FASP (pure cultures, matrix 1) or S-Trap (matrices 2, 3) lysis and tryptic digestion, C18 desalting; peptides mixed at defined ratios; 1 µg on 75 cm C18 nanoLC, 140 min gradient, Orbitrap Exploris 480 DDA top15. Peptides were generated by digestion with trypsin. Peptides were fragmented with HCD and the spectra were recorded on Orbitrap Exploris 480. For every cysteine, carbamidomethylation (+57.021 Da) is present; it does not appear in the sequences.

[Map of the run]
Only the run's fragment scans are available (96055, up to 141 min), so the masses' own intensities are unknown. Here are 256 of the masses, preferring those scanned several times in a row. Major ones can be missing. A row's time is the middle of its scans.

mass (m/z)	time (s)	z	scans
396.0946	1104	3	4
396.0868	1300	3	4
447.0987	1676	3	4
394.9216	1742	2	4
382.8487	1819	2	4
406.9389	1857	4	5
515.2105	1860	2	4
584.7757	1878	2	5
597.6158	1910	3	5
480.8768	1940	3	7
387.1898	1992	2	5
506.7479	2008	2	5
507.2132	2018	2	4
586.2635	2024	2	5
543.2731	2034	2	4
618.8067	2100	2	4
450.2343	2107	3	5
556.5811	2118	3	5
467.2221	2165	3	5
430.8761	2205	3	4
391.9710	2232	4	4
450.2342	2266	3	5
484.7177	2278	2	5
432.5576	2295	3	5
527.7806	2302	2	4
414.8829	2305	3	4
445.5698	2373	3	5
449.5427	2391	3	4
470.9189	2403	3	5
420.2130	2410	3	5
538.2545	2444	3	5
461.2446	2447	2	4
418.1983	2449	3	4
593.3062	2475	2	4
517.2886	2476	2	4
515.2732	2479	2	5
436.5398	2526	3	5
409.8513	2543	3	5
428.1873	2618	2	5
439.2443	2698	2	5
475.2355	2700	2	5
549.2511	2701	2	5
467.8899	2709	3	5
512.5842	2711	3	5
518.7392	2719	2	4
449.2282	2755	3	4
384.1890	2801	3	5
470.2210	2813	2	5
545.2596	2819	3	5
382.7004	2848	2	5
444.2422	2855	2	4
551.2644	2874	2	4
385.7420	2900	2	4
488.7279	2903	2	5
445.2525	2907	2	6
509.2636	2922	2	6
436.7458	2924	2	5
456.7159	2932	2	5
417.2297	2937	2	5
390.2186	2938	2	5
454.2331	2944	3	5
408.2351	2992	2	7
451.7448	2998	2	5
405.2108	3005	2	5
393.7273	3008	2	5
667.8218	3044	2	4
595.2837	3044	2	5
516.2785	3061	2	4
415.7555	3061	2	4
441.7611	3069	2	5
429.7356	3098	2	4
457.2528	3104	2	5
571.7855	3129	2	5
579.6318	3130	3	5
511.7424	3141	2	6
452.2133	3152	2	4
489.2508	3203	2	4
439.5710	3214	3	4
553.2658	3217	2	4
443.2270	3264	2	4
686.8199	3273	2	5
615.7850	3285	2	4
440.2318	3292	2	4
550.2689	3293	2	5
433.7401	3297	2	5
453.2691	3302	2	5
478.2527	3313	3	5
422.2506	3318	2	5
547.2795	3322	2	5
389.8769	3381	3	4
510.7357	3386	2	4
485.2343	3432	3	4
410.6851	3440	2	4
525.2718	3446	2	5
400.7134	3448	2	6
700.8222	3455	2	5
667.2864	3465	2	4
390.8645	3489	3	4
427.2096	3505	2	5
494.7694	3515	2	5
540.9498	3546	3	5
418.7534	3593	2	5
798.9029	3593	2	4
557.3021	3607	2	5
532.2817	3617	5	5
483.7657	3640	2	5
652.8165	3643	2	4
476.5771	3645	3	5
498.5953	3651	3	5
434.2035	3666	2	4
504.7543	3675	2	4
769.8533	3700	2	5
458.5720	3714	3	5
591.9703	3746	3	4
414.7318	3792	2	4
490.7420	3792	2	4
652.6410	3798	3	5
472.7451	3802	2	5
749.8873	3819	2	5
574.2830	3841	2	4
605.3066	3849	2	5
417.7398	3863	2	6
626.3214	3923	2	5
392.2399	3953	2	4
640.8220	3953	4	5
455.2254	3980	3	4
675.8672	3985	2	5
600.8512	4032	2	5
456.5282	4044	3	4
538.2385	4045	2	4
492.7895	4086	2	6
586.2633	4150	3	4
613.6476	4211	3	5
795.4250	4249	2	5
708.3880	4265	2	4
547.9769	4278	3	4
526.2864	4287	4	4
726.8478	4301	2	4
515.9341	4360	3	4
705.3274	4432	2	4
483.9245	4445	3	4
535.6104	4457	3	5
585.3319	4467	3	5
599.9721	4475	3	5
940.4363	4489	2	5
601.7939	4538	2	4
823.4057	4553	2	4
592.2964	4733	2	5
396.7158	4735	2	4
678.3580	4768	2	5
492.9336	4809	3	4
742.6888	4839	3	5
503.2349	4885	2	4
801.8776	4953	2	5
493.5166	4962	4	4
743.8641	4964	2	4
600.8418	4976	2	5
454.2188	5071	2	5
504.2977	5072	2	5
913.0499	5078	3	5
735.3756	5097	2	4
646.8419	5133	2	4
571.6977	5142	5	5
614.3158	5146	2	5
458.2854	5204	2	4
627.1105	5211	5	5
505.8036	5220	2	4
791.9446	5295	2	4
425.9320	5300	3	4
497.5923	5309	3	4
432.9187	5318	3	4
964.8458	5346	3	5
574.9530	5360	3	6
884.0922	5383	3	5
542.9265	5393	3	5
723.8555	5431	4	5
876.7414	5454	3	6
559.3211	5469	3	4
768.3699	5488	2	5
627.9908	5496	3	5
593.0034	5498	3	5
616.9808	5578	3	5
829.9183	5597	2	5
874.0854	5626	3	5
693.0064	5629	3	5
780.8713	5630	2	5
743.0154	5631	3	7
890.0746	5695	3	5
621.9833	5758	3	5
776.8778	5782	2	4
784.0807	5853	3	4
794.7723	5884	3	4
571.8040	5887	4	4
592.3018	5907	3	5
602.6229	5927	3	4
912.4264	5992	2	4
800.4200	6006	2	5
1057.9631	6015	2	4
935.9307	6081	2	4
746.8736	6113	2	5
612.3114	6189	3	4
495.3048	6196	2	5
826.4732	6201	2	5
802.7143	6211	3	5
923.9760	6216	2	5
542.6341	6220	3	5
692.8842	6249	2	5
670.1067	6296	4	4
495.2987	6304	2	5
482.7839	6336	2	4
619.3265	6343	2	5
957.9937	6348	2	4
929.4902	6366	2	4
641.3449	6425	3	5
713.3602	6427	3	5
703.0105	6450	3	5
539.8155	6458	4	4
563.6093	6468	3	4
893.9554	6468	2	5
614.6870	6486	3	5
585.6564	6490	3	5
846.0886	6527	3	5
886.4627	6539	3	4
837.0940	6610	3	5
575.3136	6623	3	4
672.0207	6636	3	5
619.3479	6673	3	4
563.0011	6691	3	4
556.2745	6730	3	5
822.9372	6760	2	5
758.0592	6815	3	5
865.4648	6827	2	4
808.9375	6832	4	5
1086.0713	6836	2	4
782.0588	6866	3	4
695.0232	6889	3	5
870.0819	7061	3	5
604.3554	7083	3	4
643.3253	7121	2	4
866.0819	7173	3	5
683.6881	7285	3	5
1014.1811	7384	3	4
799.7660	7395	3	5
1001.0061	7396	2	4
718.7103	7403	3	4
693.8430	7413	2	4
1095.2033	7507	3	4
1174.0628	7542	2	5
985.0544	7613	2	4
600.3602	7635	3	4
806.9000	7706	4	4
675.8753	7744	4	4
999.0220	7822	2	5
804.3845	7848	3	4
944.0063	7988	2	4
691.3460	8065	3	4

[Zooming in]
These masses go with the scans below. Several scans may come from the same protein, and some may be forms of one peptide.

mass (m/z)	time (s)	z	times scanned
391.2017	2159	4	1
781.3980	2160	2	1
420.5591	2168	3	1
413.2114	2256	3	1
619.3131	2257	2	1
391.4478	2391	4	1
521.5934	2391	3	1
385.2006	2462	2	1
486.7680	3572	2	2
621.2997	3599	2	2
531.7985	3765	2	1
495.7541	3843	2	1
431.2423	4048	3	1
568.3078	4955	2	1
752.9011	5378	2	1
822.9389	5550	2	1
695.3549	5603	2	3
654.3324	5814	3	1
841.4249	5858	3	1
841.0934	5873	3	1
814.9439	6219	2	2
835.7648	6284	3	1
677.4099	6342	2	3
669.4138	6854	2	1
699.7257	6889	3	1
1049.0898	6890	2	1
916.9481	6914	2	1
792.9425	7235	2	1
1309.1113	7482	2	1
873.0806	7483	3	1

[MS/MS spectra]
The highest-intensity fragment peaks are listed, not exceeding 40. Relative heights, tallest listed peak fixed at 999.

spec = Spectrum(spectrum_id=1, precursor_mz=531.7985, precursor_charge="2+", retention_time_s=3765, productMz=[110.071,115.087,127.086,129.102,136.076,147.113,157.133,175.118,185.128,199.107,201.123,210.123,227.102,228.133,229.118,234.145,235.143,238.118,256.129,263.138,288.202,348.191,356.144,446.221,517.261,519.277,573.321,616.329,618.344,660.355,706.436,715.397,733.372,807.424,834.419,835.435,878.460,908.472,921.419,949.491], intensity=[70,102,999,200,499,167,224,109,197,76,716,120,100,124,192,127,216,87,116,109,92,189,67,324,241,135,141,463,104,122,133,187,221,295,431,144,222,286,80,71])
Explained peaks: 129.102 y1-18; 136.076 Y immonium; 147.113 y1; 157.133 a2; 185.128 b2; 234.145 y2; 348.191 b3; 446.221 y4; 517.261 y5; 616.329 y6; 715.397 y7; 878.460 y8; 949.491 y9
ID: LAYVVAPDSK [0.90]
Apparently also in the isolation window: DLTDVATAEK [z=2] - 229.118 b2; 519.277 y5; 618.344 y6; 733.372 y7; 834.419 y8

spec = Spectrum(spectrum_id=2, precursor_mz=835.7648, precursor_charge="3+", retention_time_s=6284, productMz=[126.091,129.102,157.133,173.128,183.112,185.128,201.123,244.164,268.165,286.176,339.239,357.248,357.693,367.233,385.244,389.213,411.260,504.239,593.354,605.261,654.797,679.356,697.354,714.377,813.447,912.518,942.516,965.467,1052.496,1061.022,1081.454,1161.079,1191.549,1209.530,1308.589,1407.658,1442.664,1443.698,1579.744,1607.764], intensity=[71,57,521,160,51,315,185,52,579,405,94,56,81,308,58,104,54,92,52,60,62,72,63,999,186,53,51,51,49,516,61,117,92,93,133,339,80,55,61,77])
Explained peaks: 129.102 y1-18; 157.133 a2; 173.128 TV-28 internal; 183.112 TV-18 internal; 185.128 b2; 201.123 TV internal; 268.165 b3-18; 286.176 b3; 357.248 a4; 357.693 y7(2+); 367.233 b4-18; 385.244 b4; 389.213 y4; 411.260 ITVP internal; 504.239 y5; 679.356 PTLVMH internal; 697.354 y7-17; 714.377 y7; 813.447 y8; 912.518 y9; 1052.496 y20-17(2+); 1061.022 y20(2+); 1161.079 y22(2+); 1442.664 y14; 1579.744 y15
ID: AITVPTLVMHGDDDQVVPIDNAGK [0.90]

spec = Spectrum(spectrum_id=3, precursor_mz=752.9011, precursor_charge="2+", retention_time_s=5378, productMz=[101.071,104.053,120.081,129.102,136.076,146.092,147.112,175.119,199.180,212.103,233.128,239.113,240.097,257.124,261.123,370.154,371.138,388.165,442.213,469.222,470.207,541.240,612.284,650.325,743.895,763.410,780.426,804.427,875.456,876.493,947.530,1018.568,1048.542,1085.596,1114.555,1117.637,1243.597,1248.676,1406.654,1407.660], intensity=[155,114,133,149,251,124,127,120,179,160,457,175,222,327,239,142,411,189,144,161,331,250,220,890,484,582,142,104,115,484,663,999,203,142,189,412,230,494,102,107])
Explained peaks: 101.071 a1; 104.053 M immonium; 136.076 Y immonium; 175.119 y1; 239.113 b2-18; 240.097 b2-17; 257.124 b2; 370.154 b3-18; 371.138 b3-17; 388.165 b3; 469.222 b4-18; 470.207 b4-17; 541.240 b5-17; 612.284 b6-17; 650.325 y6; 743.895 precursor-18(2+); 763.410 y7; 876.493 y8; 947.530 y9; 1018.568 y10; 1117.637 y11; 1248.676 y12
ID: QQMVAAILPAGSYR [0.99]

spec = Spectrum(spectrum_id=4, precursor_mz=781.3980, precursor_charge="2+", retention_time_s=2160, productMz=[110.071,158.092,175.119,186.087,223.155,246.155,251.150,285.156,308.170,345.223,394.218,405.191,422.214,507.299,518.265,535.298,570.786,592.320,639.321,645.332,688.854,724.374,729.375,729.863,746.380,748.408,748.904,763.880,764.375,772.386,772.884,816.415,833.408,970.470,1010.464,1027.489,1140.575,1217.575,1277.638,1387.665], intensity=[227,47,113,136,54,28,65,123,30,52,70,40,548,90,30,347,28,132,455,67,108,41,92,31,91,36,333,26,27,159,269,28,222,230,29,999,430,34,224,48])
Explained peaks: 110.071 H immonium; 158.092 a2; 175.119 y1; 186.087 b2; 223.155 HI-28 internal; 246.155 y2; 251.150 HI internal; 285.156 b3; 308.170 AVH internal; 345.223 y3; 394.218 a4; 405.191 b4-17; 422.214 b4; 507.299 a5; 518.265 b5-17; 535.298 b5; 570.786 y12(2+); 592.320 b6; 639.321 y13(2+); 645.332 y7; 688.854 y14(2+); 724.374 y15(2+); 729.375 b7; 746.380 y8; 772.386 precursor-18(2+); 772.884 precursor-17(2+); 816.415 b8; 833.408 y9; 970.470 y10; 1010.464 y11-17; 1027.489 y11; 1140.575 y12; 1217.575 b13; 1277.638 y13; 1387.665 b15
ID: NAVHIGHSTGGGEVAR [0.99]

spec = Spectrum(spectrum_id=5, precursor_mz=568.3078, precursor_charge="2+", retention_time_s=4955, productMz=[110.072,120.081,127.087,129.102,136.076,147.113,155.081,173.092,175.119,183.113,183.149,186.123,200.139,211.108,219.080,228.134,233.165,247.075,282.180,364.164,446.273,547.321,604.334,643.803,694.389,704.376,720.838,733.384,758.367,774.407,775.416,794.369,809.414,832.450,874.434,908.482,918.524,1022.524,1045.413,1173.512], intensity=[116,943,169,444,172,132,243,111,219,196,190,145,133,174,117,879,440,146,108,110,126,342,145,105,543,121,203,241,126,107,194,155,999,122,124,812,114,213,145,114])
Explained peaks: 120.081 F immonium; 175.119 y1; 200.139 a2; 211.108 b2-17; 228.134 b2; 446.273 y4; 547.321 y5; 694.389 y6; 809.414 y7; 908.482 y8; 1022.524 y9
ID: LNVDFTTVAR [0.99]

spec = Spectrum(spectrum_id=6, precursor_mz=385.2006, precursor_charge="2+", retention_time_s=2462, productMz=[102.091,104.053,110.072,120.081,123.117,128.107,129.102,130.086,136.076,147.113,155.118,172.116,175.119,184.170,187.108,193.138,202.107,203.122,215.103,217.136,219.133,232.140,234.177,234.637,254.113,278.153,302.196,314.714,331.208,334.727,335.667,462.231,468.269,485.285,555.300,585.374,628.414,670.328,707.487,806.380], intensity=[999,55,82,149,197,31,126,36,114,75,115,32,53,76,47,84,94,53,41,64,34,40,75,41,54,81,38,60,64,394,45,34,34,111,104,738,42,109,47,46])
Explained peaks: 110.072 H immonium; 175.119 y1; 187.108 a2; 215.103 b2; 232.140 y2; 234.637 y4(2+); 278.153 y5(2+); 331.208 y3; 335.667 y6(2+); 468.269 y4; 555.300 y5; 670.328 y6
ID: VDSHVGR [0.99]

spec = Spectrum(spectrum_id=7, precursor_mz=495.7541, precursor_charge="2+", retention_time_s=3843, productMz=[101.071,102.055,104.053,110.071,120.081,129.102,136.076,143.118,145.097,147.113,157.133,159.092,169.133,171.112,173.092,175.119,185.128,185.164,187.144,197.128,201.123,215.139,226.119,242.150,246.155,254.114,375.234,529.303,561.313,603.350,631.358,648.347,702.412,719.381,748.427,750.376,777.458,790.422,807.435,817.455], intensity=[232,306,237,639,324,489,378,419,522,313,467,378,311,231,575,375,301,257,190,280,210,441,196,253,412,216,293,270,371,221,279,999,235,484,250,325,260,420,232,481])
Explained peaks: 102.055 a1; 159.092 W immonium; 173.092 a2; 175.119 y1; 254.114 b3-18; 375.234 y3; 561.313 y4; 648.347 y5; 719.381 y6; 790.422 y7
ID: EAAASWLSR [0.99]

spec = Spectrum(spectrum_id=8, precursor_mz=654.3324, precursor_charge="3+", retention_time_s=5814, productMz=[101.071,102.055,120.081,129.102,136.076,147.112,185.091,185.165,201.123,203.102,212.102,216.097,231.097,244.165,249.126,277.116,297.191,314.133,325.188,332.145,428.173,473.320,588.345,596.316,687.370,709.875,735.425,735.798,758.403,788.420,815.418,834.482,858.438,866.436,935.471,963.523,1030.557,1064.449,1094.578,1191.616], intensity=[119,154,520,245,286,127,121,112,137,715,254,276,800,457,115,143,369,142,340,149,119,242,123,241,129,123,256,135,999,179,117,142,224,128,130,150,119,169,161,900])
Explained peaks: 102.055 E immonium; 120.081 F immonium; 129.102 y1-18; 147.112 y1; 203.102 a2; 212.102 NP internal; 216.097 TN internal; 231.097 b2; 314.133 b3-18; 325.188 PGGL internal; 332.145 b3; 428.173 b4-18; 473.320 y4; 588.345 y5; 596.316 y10(2+); 709.875 y13(2+); 758.403 y14(2+); 815.418 y15(2+); 834.482 y7; 963.523 y8; 1191.616 y10
ID: TETNPGGLPMEVFDGIRK [0.99]

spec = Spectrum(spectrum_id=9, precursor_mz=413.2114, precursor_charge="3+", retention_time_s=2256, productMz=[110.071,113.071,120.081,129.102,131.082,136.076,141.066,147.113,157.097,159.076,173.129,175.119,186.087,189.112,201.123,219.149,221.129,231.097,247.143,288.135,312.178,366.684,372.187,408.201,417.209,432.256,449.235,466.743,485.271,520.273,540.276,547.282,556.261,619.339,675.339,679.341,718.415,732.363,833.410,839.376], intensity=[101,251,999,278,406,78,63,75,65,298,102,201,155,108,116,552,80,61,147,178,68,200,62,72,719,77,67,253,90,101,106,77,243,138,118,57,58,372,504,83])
Explained peaks: 120.081 F immonium; 131.082 a2; 141.066 b2-18; 159.076 b2; 173.129 VT-28 internal; 175.119 y1; 186.087 GGA internal; 201.123 VT internal; 219.149 FV-28 internal; 247.143 FV internal; 288.135 b3-18; 366.684 y7(2+); 408.201 y8-18(2+); 417.209 y8(2+); 432.256 y3; 466.743 y9(2+); 540.276 y10(2+); 547.282 y4; 675.339 y6; 732.363 y7; 833.410 y8
ID: GTFVTGGADKER [0.99]
Apparently also in the isolation window: KQDITDTEVVAHHR [z=4] - 312.178 y2; 372.187 b3; 449.235 y3; 485.271 b4; 520.273 y4; 619.339 y5; 718.415 y6

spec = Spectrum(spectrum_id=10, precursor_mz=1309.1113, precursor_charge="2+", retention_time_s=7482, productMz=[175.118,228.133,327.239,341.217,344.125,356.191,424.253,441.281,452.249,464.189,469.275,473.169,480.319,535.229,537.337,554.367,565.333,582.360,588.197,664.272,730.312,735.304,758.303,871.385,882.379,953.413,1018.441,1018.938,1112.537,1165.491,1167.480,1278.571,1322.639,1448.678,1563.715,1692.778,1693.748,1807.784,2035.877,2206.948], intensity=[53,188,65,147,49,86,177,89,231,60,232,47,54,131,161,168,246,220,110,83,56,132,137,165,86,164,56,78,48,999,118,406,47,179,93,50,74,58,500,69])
Explained peaks: 175.118 y1; 228.133 b2; 341.217 b3; 344.125 PMD internal; 356.191 NLAG internal; 441.281 a5; 452.249 b5-17; 464.189 y3; 469.275 b5; 473.169 PMDE internal; 535.229 y4; 554.367 a6; 565.333 b6-17; 582.360 b6; 588.197 PMDED internal; 664.272 y5; 735.304 y6; 882.379 y7; 953.413 y8; 1018.441 y18(2+); 1018.938 y18(2+) M+1; 1165.491 y10; 1278.571 y11; 1322.639 b13-17; 1448.678 y13; 1563.715 y14; 1692.778 y15; 1807.784 y16; 2035.877 y18
ID: LNLAGLPMDEDGILPDAFAEACER [0.99]

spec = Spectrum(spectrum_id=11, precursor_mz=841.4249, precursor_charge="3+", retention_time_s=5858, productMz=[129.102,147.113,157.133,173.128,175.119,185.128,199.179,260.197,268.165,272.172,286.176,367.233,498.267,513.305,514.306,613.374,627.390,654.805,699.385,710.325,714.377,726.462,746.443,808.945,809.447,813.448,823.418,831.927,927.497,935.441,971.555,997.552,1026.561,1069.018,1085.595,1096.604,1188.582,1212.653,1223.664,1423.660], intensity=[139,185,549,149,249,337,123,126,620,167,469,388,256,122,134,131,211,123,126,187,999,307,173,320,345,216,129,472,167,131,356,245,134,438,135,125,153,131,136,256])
Explained peaks: 129.102 y1-18; 147.113 y1; 157.133 a2; 185.128 b2; 268.165 b3-18; 286.176 b3; 367.233 b4-18; 714.377 y7; 813.448 y8; 1069.018 y20(2+)
ID: AITVPTLVM(ox)HGDDDQVVPIDNAGK as its M+1 isotope [0.90]

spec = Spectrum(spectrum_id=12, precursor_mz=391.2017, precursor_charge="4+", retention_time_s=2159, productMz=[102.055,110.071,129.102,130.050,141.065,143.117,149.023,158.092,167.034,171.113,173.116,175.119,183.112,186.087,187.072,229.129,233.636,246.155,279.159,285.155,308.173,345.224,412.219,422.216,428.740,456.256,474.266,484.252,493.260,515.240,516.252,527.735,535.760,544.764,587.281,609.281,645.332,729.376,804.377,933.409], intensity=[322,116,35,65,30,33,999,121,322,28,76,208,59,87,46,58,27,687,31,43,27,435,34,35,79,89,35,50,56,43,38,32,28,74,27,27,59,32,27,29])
Same neutral mass as scan 4, in a different charge state and at about the same time. Recurring here: scan 4's b2, b3, b4, b7, y1, y2, y3 and y7.
Explained peaks: 102.055 E immonium; 110.071 H immonium; 143.117 AV-28 internal; 158.092 a2; 171.113 AV internal; 173.116 y3(2+); 175.119 y1; 186.087 b2; 187.072 GE internal; 229.129 y2-17; 246.155 y2; 285.155 b3; 308.173 AVH internal; 345.224 y3; 422.216 b4; 456.256 y4-18; 474.266 y4; 516.252 b11(2+); 535.760 b12-18(2+); 544.764 b12(2+); 609.281 b13(2+); 645.332 y7; 729.376 b7
ID: NAVHIGHSTGGGEVAR [0.99]

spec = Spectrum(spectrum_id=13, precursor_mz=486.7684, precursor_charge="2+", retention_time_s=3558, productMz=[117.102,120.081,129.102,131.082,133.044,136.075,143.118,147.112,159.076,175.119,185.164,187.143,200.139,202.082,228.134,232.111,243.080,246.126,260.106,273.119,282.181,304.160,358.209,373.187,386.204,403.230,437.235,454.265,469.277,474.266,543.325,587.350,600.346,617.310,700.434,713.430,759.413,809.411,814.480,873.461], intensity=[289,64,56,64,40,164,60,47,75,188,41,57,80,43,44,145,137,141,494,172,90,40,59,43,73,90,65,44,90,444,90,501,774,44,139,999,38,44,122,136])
Explained peaks: 133.044 C(cam) immonium; 175.119 y1; 228.134 LGG internal; 232.111 a2; 260.106 b2; 373.187 b3; 437.235 y8(2+); 469.277 y4-17; 543.325 y5; 600.346 y6; 713.430 y7; 873.461 y8
ID: VCLGGPITR [0.95]

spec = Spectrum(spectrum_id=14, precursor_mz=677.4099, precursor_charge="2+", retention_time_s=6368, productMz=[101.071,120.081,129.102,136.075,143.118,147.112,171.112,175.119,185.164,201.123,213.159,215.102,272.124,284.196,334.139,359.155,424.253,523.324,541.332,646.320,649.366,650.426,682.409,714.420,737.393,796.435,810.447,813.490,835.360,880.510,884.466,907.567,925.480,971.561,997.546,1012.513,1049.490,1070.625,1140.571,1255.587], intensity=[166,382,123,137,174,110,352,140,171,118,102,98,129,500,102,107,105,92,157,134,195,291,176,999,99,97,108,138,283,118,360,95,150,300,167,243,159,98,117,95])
Explained peaks: 129.102 y1-18; 143.118 a2; 147.112 y1; 171.112 b2; 284.196 b3; 523.324 b6-18; 541.332 b6; 650.426 y6-64; 714.420 y6; 813.490 y7; 971.561 y9; 1070.625 y10
ID: AVLVSAVPPLM(ox)LK [0.99]
Apparently also in the isolation window: VDGASDFEIFVR [z=2] - 175.119 y1; 215.102 b2; 272.124 b3; 810.447 y6; 925.480 y7; 1012.513 y8; 1140.571 y10; 1255.587 y11

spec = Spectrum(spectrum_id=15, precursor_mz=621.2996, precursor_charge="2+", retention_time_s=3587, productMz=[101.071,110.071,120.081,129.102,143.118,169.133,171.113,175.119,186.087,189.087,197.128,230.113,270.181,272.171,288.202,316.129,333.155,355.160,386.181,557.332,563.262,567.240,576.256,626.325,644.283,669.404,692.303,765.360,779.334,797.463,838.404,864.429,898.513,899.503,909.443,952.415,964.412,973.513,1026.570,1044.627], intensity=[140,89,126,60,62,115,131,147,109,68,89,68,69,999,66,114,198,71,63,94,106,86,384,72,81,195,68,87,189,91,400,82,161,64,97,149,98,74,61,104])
Explained peaks: 101.071 a1; 120.081 F immonium; 175.119 y1; 186.087 b2; 272.171 y2; 316.129 b3-17; 333.155 b3; 355.160 APDA internal; 386.181 b4-18; 567.240 PDAAPD internal; 626.325 y6; 838.404 y8; 909.443 y9; 952.415 b10-18
ID: QGFAPDAAPDPR [0.99]
Apparently also in the isolation window: ITQTQGPNILR [z=2] - 288.202 y2; 669.404 y6; 797.463 y7; 898.513 y8; 1026.570 y9

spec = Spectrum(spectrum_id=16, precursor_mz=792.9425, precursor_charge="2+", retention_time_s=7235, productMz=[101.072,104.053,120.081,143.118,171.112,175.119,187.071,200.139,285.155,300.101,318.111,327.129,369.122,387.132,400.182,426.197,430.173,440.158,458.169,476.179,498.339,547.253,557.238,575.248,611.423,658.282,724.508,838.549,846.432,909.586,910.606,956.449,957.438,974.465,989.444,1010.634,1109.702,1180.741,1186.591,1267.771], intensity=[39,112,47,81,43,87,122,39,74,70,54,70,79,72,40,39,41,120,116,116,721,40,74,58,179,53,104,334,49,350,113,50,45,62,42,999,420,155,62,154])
Explained peaks: 104.053 M immonium; 143.118 AV-28 internal; 171.112 AV internal; 175.119 y1; 187.071 b2; 300.101 b3-18; 318.111 b3; 387.132 b4-18; 458.169 b5-18; 476.179 b5; 498.339 y4; 547.253 a6; 557.238 b6-18; 575.248 b6; 611.423 y5; 658.282 b7-18; 724.508 y6; 838.549 y7; 909.586 y8; 956.449 b10-18; 957.438 b10-17; 974.465 b10; 1010.634 y9; 1109.702 y10; 1180.741 y11; 1267.771 y12
ID: EGMSAVTANLIPLLR [0.99]

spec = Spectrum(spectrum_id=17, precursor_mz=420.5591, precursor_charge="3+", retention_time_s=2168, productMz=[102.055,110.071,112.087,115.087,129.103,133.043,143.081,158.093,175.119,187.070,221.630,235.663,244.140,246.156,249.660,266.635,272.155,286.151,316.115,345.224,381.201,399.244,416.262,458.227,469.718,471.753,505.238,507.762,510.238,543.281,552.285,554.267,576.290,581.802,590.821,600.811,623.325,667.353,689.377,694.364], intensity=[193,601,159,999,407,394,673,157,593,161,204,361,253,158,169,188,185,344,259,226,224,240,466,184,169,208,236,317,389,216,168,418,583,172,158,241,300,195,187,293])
Explained peaks: 102.055 E immonium; 112.087 R-17 immonium; 133.043 C(cam) immonium; 158.093 y1-17; 175.119 y1; 221.630 b3(2+); 246.156 y2; 286.151 b4(2+); 345.224 y3; 416.262 y4; 458.227 b7(2+); 507.762 b8(2+); 543.281 b9(2+); 552.285 y9(2+); 554.267 b4-17; 576.290 y5; 667.353 b5-17; 689.377 y6
ID: RREEICAVAR [0.99]

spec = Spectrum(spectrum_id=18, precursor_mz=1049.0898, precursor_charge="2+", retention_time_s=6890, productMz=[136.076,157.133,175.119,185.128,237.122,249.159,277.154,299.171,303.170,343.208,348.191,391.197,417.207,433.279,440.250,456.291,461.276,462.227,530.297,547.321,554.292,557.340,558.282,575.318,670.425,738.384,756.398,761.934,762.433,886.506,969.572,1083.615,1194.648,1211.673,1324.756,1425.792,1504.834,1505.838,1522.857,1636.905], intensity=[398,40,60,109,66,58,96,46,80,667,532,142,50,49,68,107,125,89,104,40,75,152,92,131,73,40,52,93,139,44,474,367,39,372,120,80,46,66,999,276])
Explained peaks: 136.076 Y immonium; 157.133 a2; 175.119 y1; 185.128 b2; 249.159 LY-28 internal; 277.154 LY internal; 343.208 y3; 348.191 b3; 391.197 YLN internal; 433.279 a4; 440.250 PTLQ internal; 456.291 y4; 461.276 b4; 547.321 a5; 554.292 PTLQN internal; 557.340 y5; 575.318 b5; 670.425 y6; 756.398 b7-17; 761.934 y14(2+); 762.433 y14(2+) M+1; 886.506 b8; 969.572 y9; 1083.615 y10; 1194.648 y11-17; 1211.673 y11; 1324.756 y12; 1425.792 y13; 1504.834 y14-18; 1505.838 y14-17; 1522.857 y14; 1636.905 y15
ID: ALYLNPTLQNPTTLTIPAR [0.99]

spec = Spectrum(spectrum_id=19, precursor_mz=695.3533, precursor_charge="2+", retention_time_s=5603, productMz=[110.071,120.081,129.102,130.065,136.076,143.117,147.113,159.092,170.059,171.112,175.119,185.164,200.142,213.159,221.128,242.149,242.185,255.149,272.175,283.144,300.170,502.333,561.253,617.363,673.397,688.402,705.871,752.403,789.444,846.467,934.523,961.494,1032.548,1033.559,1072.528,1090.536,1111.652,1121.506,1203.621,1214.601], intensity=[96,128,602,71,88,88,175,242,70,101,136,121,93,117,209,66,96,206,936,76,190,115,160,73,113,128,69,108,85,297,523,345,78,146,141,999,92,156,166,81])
Explained peaks: 159.092 W immonium; 175.119 y1; 272.175 a2; 300.170 b2; 502.333 y4; 617.363 y5; 688.402 y6; 789.444 y7; 846.467 y8; 961.494 y9; 1072.528 y10-18; 1090.536 y10; 1203.621 y11
ID: WIEDGTADTILR [0.99]

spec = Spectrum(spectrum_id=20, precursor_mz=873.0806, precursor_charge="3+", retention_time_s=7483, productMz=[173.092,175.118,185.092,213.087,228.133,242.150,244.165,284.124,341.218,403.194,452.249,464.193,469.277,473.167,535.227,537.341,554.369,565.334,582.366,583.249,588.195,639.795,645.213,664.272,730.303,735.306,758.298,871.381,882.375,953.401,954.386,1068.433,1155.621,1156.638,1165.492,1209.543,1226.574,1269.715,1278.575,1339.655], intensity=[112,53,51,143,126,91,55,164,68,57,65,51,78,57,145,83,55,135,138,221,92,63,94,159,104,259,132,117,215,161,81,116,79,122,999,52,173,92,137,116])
Same neutral mass as scan 10, in a different charge state and at about the same time. Shared peaks include that scan's y1, y3, y4, y5, y6, y7, y10 and y11.
Explained peaks: 175.118 y1; 185.092 PD-28 internal; 213.087 PD internal; 228.133 b2; 242.150 LAG internal; 284.124 PDA internal; 341.218 b3; 452.249 b5-17; 464.193 y3; 469.277 b5; 473.167 PMDE internal; 535.227 y4; 554.369 a6; 565.334 b6-17; 582.366 b6; 583.249 y10(2+); 588.195 PMDED internal; 639.795 y11(2+); 645.213 PMDEDG internal; 664.272 y5; 735.306 y6; 882.375 y7; 1068.433 y9; 1165.492 y10; 1209.543 b12-17; 1226.574 b12; 1278.575 y11; 1339.655 b13
ID: LNLAGLPMDEDGILPDAFAEACER [0.99]

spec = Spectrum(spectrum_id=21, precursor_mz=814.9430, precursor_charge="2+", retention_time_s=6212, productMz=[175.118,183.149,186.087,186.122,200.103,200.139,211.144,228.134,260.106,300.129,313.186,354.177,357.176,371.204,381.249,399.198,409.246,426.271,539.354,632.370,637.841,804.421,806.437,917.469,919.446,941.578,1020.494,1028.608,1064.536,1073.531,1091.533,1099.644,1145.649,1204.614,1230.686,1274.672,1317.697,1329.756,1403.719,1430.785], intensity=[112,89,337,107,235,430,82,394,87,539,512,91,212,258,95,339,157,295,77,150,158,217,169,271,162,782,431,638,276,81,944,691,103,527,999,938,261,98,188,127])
Explained peaks: 175.118 y1; 186.087 b2; 300.129 b3; 371.204 a4; 399.198 b4; 941.578 y9; 1028.608 y10; 1099.644 y11; 1230.686 y12; 1329.756 y13
ID: ANNVMASPLTVALATR [0.90]
Apparently also in the isolation window: NIEPLFTAEQIAER [z=2] - 228.134 b2; 357.176 b3; 917.469 y8; 1064.536 y9; 1274.672 y11; 1403.719 y12

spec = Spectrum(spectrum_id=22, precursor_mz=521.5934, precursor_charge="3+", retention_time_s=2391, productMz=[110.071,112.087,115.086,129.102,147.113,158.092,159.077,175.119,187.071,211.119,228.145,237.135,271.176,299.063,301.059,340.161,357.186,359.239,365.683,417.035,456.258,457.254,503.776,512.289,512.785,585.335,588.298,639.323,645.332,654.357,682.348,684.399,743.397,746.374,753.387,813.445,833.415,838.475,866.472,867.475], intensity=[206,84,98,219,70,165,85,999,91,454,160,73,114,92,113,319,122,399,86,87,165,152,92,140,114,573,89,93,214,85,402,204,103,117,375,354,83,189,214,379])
Compared with scan 4, the neutral mass is about 0.98 Da heavier. Recurring here: that scan's y1, y7, y8, y9 and y13(2+).
Explained peaks: 110.071 H immonium; 112.087 R-17 immonium; 158.092 y1-17; 159.077 a2; 175.119 y1; 187.071 b2; 228.145 y2-18; 365.683 b7(2+); 456.258 y4-18; 588.298 y6; 639.323 y13(2+); 645.332 y7; 746.374 y8; 833.415 y9
ID: N(deam)AVHIGHSTGGGEVAR [0.90]

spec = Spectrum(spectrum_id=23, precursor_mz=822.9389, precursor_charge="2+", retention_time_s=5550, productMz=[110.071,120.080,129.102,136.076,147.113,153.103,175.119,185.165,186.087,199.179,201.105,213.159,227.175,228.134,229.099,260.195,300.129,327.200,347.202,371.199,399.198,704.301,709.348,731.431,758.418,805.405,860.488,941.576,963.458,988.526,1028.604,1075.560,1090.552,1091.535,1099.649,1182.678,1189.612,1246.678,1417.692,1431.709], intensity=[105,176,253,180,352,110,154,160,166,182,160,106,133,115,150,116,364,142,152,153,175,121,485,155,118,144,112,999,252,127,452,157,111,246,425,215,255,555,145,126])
Relative to scan 21, the neutral mass is about 15.99 Da heavier. The peaks in common include scan 21's b2, b3, b4, y1, y9, y10 and y11. Moved by the same mass: scan 21's y12 to 1246.678.
Explained peaks: 175.119 y1; 186.087 b2; 300.129 b3; 347.202 y3; 399.198 b4; 704.301 b7; 731.431 y7; 941.576 y9; 1028.604 y10; 1099.649 y11; 1182.678 y12-64; 1246.678 y12
ID: ANNVM(ox)ASPLTVALATR [0.99]

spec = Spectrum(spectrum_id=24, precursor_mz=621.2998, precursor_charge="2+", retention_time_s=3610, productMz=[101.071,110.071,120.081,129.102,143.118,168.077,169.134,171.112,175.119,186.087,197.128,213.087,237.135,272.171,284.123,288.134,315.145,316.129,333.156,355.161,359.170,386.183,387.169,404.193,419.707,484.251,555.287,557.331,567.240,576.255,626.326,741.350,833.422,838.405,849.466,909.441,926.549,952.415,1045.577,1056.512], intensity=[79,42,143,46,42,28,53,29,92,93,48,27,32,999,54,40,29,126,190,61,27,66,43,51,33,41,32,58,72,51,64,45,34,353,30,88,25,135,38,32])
The same precursor as scan 15 and at about the same time. Recurring here: scan 15's b2, b3, y1, y2, y6, y8 and y9.
Explained peaks: 101.071 a1; 120.081 F immonium; 168.077 b2-18; 175.119 y1; 186.087 b2; 213.087 PD internal; 272.171 y2; 284.123 APD internal; 315.145 b3-18; 316.129 b3-17; 333.156 b3; 355.161 APDA internal; 386.183 b4-18; 387.169 b4-17; 404.193 b4; 419.707 y8(2+); 484.251 y4; 555.287 y5; 567.240 PDAAPD internal; 626.326 y6; 741.350 y7; 838.405 y8; 909.441 y9; 952.415 b10-18; 1056.512 y10
ID: QGFAPDAAPDPR [0.99]

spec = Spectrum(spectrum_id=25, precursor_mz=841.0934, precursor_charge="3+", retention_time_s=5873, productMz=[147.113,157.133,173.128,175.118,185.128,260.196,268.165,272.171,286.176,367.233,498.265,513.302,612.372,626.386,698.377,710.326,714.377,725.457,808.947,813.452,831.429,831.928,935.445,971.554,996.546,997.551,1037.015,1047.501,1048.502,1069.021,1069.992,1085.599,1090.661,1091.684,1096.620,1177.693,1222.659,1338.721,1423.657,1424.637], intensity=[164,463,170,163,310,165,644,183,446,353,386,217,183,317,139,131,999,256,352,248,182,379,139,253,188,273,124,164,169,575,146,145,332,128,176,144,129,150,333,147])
Relative to scan 2, the neutral mass is about 15.99 Da heavier. The peaks in common include that scan's b2, b3, y7 and y8. Shifted by that mass, divided by the ion's charge: scan 2's y20(2+) to 1069.021.
Explained peaks: 147.113 y1; 157.133 a2; 185.128 b2; 268.165 b3-18; 286.176 b3; 367.233 b4-18; 714.377 y7; 813.452 y8; 1037.015 y20-64(2+); 1069.021 y20(2+)
ID: AITVPTLVM(ox)HGDDDQVVPIDNAGK [0.90]

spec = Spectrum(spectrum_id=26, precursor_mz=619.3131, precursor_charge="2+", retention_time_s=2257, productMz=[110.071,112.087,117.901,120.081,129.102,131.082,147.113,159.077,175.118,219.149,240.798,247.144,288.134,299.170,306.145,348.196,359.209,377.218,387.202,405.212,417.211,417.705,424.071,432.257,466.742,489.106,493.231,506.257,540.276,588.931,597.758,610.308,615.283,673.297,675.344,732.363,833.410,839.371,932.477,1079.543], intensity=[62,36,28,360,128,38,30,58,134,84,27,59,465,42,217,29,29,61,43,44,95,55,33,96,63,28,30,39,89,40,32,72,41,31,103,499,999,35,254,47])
Same neutral mass as scan 9, at another charge and at about the same time. Recurring here: scan 9's y1, y3, y6, y7, y8, y8(2+), y9(2+) and y10(2+).
Explained peaks: 112.087 R-17 immonium; 120.081 F immonium; 131.082 a2; 159.077 b2; 175.118 y1; 219.149 FV-28 internal; 247.144 FV internal; 288.134 b3-18; 306.145 b3; 377.218 a4; 387.202 b4-18; 405.212 b4; 417.211 y8(2+); 432.257 y3; 466.742 y9(2+); 506.257 b5; 540.276 y10(2+); 610.308 precursor-18(2+); 675.344 y6; 732.363 y7; 833.410 y8; 932.477 y9; 1079.543 y10
ID: GTFVTGGADKER [0.99]

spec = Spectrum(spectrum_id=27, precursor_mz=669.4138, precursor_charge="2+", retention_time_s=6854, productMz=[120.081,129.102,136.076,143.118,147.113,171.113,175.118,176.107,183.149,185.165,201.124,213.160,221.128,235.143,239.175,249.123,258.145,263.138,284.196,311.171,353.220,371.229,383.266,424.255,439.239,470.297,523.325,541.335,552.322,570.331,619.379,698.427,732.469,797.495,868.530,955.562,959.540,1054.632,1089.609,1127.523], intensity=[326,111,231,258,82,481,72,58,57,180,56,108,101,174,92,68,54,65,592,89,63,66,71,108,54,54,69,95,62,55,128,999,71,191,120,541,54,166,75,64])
Compared with scan 14, the neutral mass is about 15.99 Da lighter. Shared peaks include that scan's b2, b3, b6 and y1. Moved by the same mass: scan 14's y6 to 698.427, y7 to 797.495, y9 to 955.562, y10 to 1054.632.
Explained peaks: 129.102 y1-18; 143.118 a2; 147.113 y1; 171.113 b2; 185.165 VL-28 internal; 213.160 VL internal; 258.145 VSA internal; 284.196 b3; 371.229 LVSA internal; 383.266 b4; 439.239 PPLM internal; 470.297 b5; 523.325 b6-18; 541.335 b6; 552.322 PPLML internal; 698.427 y6; 797.495 y7; 868.530 y8; 955.562 y9; 1054.632 y10
ID: AVLVSAVPPLMLK [0.99]

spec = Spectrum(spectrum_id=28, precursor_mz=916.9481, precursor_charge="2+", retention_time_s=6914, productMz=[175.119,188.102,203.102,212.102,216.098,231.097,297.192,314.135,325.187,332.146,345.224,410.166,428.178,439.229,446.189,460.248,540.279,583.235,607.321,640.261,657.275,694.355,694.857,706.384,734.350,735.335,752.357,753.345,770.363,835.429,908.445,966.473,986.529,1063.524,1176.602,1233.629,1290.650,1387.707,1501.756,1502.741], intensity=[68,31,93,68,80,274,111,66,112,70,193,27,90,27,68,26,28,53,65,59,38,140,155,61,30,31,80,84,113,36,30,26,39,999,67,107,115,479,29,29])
Against scan 8, this peptide measures about 128.09 Da lighter. Shared peaks include that scan's b2 and b3. Shifted by that mass: that scan's y4 to 345.224 (y3 here), y5 to 460.248 (y4 here), y7 to 706.384 (y6 here), y8 to 835.429 (y7 here), y10 to 1063.524 (y9 here).
Explained peaks: 175.119 y1; 188.102 TN-28 internal; 203.102 a2; 212.102 NP internal; 216.098 TN internal; 231.097 b2; 314.135 b3-18; 325.187 PGGL internal; 332.146 b3; 345.224 y3; 428.178 b4-18; 446.189 b4; 460.248 y4; 583.235 b6-17; 607.321 y5; 640.261 b7-17; 657.275 b7; 694.355 y13(2+); 694.857 y13(2+) M+1; 706.384 y6; 752.357 b8-18; 753.345 b8-17; 770.363 b8; 835.429 y7; 908.445 precursor-17(2+); 966.473 y8; 1063.524 y9; 1176.602 y10; 1233.629 y11; 1290.650 y12; 1387.707 y13; 1501.756 y14
ID: TETNPGGLPMEVFDGIR [0.99]

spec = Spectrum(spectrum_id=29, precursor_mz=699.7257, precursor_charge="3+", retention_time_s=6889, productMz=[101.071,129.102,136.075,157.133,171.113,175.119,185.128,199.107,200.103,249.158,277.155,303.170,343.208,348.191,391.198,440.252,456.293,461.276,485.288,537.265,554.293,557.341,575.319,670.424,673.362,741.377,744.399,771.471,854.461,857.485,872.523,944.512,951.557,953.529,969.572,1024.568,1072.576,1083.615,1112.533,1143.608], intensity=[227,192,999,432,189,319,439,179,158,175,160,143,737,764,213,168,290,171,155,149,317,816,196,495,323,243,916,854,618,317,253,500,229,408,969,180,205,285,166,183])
The same neutral mass as scan 18, in a different charge state and at about the same time. Shared peaks include that scan's b5, y1, y3, y4, y5, y6, y9 and y10.
Explained peaks: 101.071 Q immonium; 136.075 Y immonium; 157.133 a2; 171.113 PT-28 internal; 175.119 y1; 185.128 b2; 199.107 PT internal; 249.158 LY-28 internal; 277.155 LY internal; 343.208 y3; 348.191 b3; 391.198 YLN internal; 440.252 PTLQ internal; 456.293 y4; 461.276 b4; 485.288 y9(2+); 554.293 PTLQN internal; 557.341 y5; 575.319 b5; 670.424 y6; 771.471 y7; 872.523 y8; 951.557 y9-18; 969.572 y9; 1083.615 y10
ID: ALYLNPTLQNPTTLTIPAR [0.99]
Apparently also in the isolation window: KPEVDATLVAQSIAQQLER [z=3] - 673.362 y5; 741.377 b7; 744.399 y6; 854.461 b8; 857.485 y7; 944.512 y8; 953.529 b9; 1024.568 b10; 1072.576 y9; 1143.608 y10

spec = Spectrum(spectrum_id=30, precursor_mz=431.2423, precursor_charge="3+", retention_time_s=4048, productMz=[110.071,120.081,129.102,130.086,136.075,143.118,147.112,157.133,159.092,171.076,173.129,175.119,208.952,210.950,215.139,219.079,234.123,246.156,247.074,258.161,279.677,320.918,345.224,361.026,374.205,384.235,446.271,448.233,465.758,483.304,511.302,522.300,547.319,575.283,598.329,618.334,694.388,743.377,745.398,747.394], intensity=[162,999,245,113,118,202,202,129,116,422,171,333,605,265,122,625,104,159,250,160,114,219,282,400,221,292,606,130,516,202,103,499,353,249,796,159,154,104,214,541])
Compared with scan 5, this peptide measures about 156.10 Da heavier. Shared peaks include that scan's y1, y4, y5 and y6. Moved by the same mass: that scan's b2 to 384.235 (b3 here).
Explained peaks: 120.081 F immonium; 175.119 y1; 246.156 y2; 345.224 y3; 384.235 b3; 446.271 y4; 483.304 b4; 547.319 y5; 598.329 b5; 694.388 y6; 745.398 b6
ID: RLNVDFTTVAR [0.99]

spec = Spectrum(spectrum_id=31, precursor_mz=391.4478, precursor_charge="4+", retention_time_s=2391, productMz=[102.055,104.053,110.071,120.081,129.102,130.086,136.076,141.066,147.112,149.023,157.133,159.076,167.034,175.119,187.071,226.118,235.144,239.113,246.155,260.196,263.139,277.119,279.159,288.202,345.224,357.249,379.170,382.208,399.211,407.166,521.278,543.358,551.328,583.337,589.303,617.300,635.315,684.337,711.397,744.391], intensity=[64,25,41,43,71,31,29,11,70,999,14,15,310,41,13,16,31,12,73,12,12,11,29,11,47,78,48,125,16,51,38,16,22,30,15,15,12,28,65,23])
Relative to scan 4, the neutral mass is about 0.98 Da heavier. The peaks in common include that scan's y1, y2 and y3. Shifted by that mass: that scan's b2 to 187.071.
Explained peaks: 102.055 E immonium; 110.071 H immonium; 159.076 a2; 175.119 y1; 187.071 b2; 246.155 y2; 345.224 y3
ID: N(deam)AVHIGHSTGGGEVAR [0.50]

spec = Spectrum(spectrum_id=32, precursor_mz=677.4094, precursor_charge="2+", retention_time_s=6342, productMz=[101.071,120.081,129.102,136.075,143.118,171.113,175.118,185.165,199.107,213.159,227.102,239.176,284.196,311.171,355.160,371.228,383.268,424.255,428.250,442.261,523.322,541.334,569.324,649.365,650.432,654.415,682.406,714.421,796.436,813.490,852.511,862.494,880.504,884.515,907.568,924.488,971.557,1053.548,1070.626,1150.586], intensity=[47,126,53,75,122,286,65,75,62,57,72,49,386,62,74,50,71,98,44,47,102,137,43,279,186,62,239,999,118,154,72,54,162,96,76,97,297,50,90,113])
The same precursor as scan 14 and at about the same time. Recurring here: that scan's b2, b3, b6, y6, y7, y9 and y10.
Explained peaks: 129.102 y1-18; 143.118 a2; 171.113 b2; 185.165 VL-28 internal; 213.159 VL internal; 284.196 b3; 371.228 LVSA internal; 383.268 b4; 523.322 b6-18; 541.334 b6; 714.421 y6; 813.490 y7; 971.557 y9; 1070.626 y10
ID: AVLVSAVPPLM(ox)LK [0.99]
Apparently also in the isolation window: AIRPMLPTPEQFPYTLR [z=3] - 175.118 y1; 569.324 b5; 649.365 y5; 682.406 b6; 796.436 y6; 880.504 b8; 924.488 y7; 1150.586 y9

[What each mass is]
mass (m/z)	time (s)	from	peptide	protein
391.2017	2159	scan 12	NAVHIGHSTGGGEVAR	cpO
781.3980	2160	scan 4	NAVHIGHSTGGGEVAR	cpO
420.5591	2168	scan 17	RREEICAVAR	GntR family transcriptional regulator (Q1MJE3)
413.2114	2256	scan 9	GTFVTGGADKER	GntR family transcriptional regulator (Q1MJE3)
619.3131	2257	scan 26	GTFVTGGADKER	GntR family transcriptional regulator (Q1MJE3)
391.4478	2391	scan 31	N(deam)AVHIGHSTGGGEVAR (uncertain)	cpO, if the peptide is right
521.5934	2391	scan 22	N(deam)AVHIGHSTGGGEVAR	cpO
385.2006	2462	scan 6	VDSHVGR	GntR family transcriptional regulator (Q1MJE3)
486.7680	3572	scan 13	VCLGGPITR	GntR family transcriptional regulator (Q1MJE3)
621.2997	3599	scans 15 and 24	QGFAPDAAPDPR	GntR family transcriptional regulator (Q1MJE3)
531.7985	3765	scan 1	LAYVVAPDSK	GntR family transcriptional regulator (Q1MJE3)
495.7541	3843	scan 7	EAAASWLSR	GntR family transcriptional regulator (Q1MJE3)
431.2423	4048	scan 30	RLNVDFTTVAR	GntR family transcriptional regulator (Q1MJE3)
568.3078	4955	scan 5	LNVDFTTVAR	GntR family transcriptional regulator (Q1MJE3)
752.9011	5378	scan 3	QQMVAAILPAGSYR	GntR family transcriptional regulator (Q1MJE3)
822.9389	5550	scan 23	ANNVM(ox)ASPLTVALATR	GntR family transcriptional regulator (Q1MJE3)
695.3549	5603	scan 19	WIEDGTADTILR	GntR family transcriptional regulator (Q1MJE3)
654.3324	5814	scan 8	TETNPGGLPMEVFDGIRK	cpO
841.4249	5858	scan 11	AITVPTLVM(ox)HGDDDQVVPIDNAGK as its M+1 isotope	cpO
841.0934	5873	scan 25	AITVPTLVM(ox)HGDDDQVVPIDNAGK	cpO
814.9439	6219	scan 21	ANNVMASPLTVALATR	GntR family transcriptional regulator (Q1MJE3)
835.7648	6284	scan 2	AITVPTLVMHGDDDQVVPIDNAGK	cpO
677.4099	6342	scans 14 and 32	AVLVSAVPPLM(ox)LK	cpO
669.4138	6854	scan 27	AVLVSAVPPLMLK	cpO
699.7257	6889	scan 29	ALYLNPTLQNPTTLTIPAR	GntR family transcriptional regulator (Q1MJE3)
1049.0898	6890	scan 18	ALYLNPTLQNPTTLTIPAR	GntR family transcriptional regulator (Q1MJE3)
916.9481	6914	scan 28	TETNPGGLPMEVFDGIR	cpO
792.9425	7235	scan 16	EGMSAVTANLIPLLR	GntR family transcriptional regulator (Q1MJE3)
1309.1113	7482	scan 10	LNLAGLPMDEDGILPDAFAEACER	GntR family transcriptional regulator (Q1MJE3)
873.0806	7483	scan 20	LNLAGLPMDEDGILPDAFAEACER	GntR family transcriptional regulator (Q1MJE3)

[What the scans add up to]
- Scans 1, 3, 5, 6, 7, 9, 10, 13, 15, 16, 17, 18, 19, 20, 21, 23, 24, 26, 29 and 30: 15 peptides of GntR family transcriptional regulator (RL1422, Q1MJE3, Rhizobium johnstonii). These scans cover residues 47-57, 68-98, 124-138, 150-158, 211-234, 239-267, 314-323, 334-361, 371-384 and 434-442 of its 467 residues.
- Scans 2, 4, 8, 11, 12, 14, 22, 25, 27, 28 and 32: 5 peptides of Chloroperoxidase (cpO, Q1M414, Rhizobium johnstonii). These scans cover residues 90-105, 120-150 and 216-239 of its 278 residues. Scan 31 may belong here too.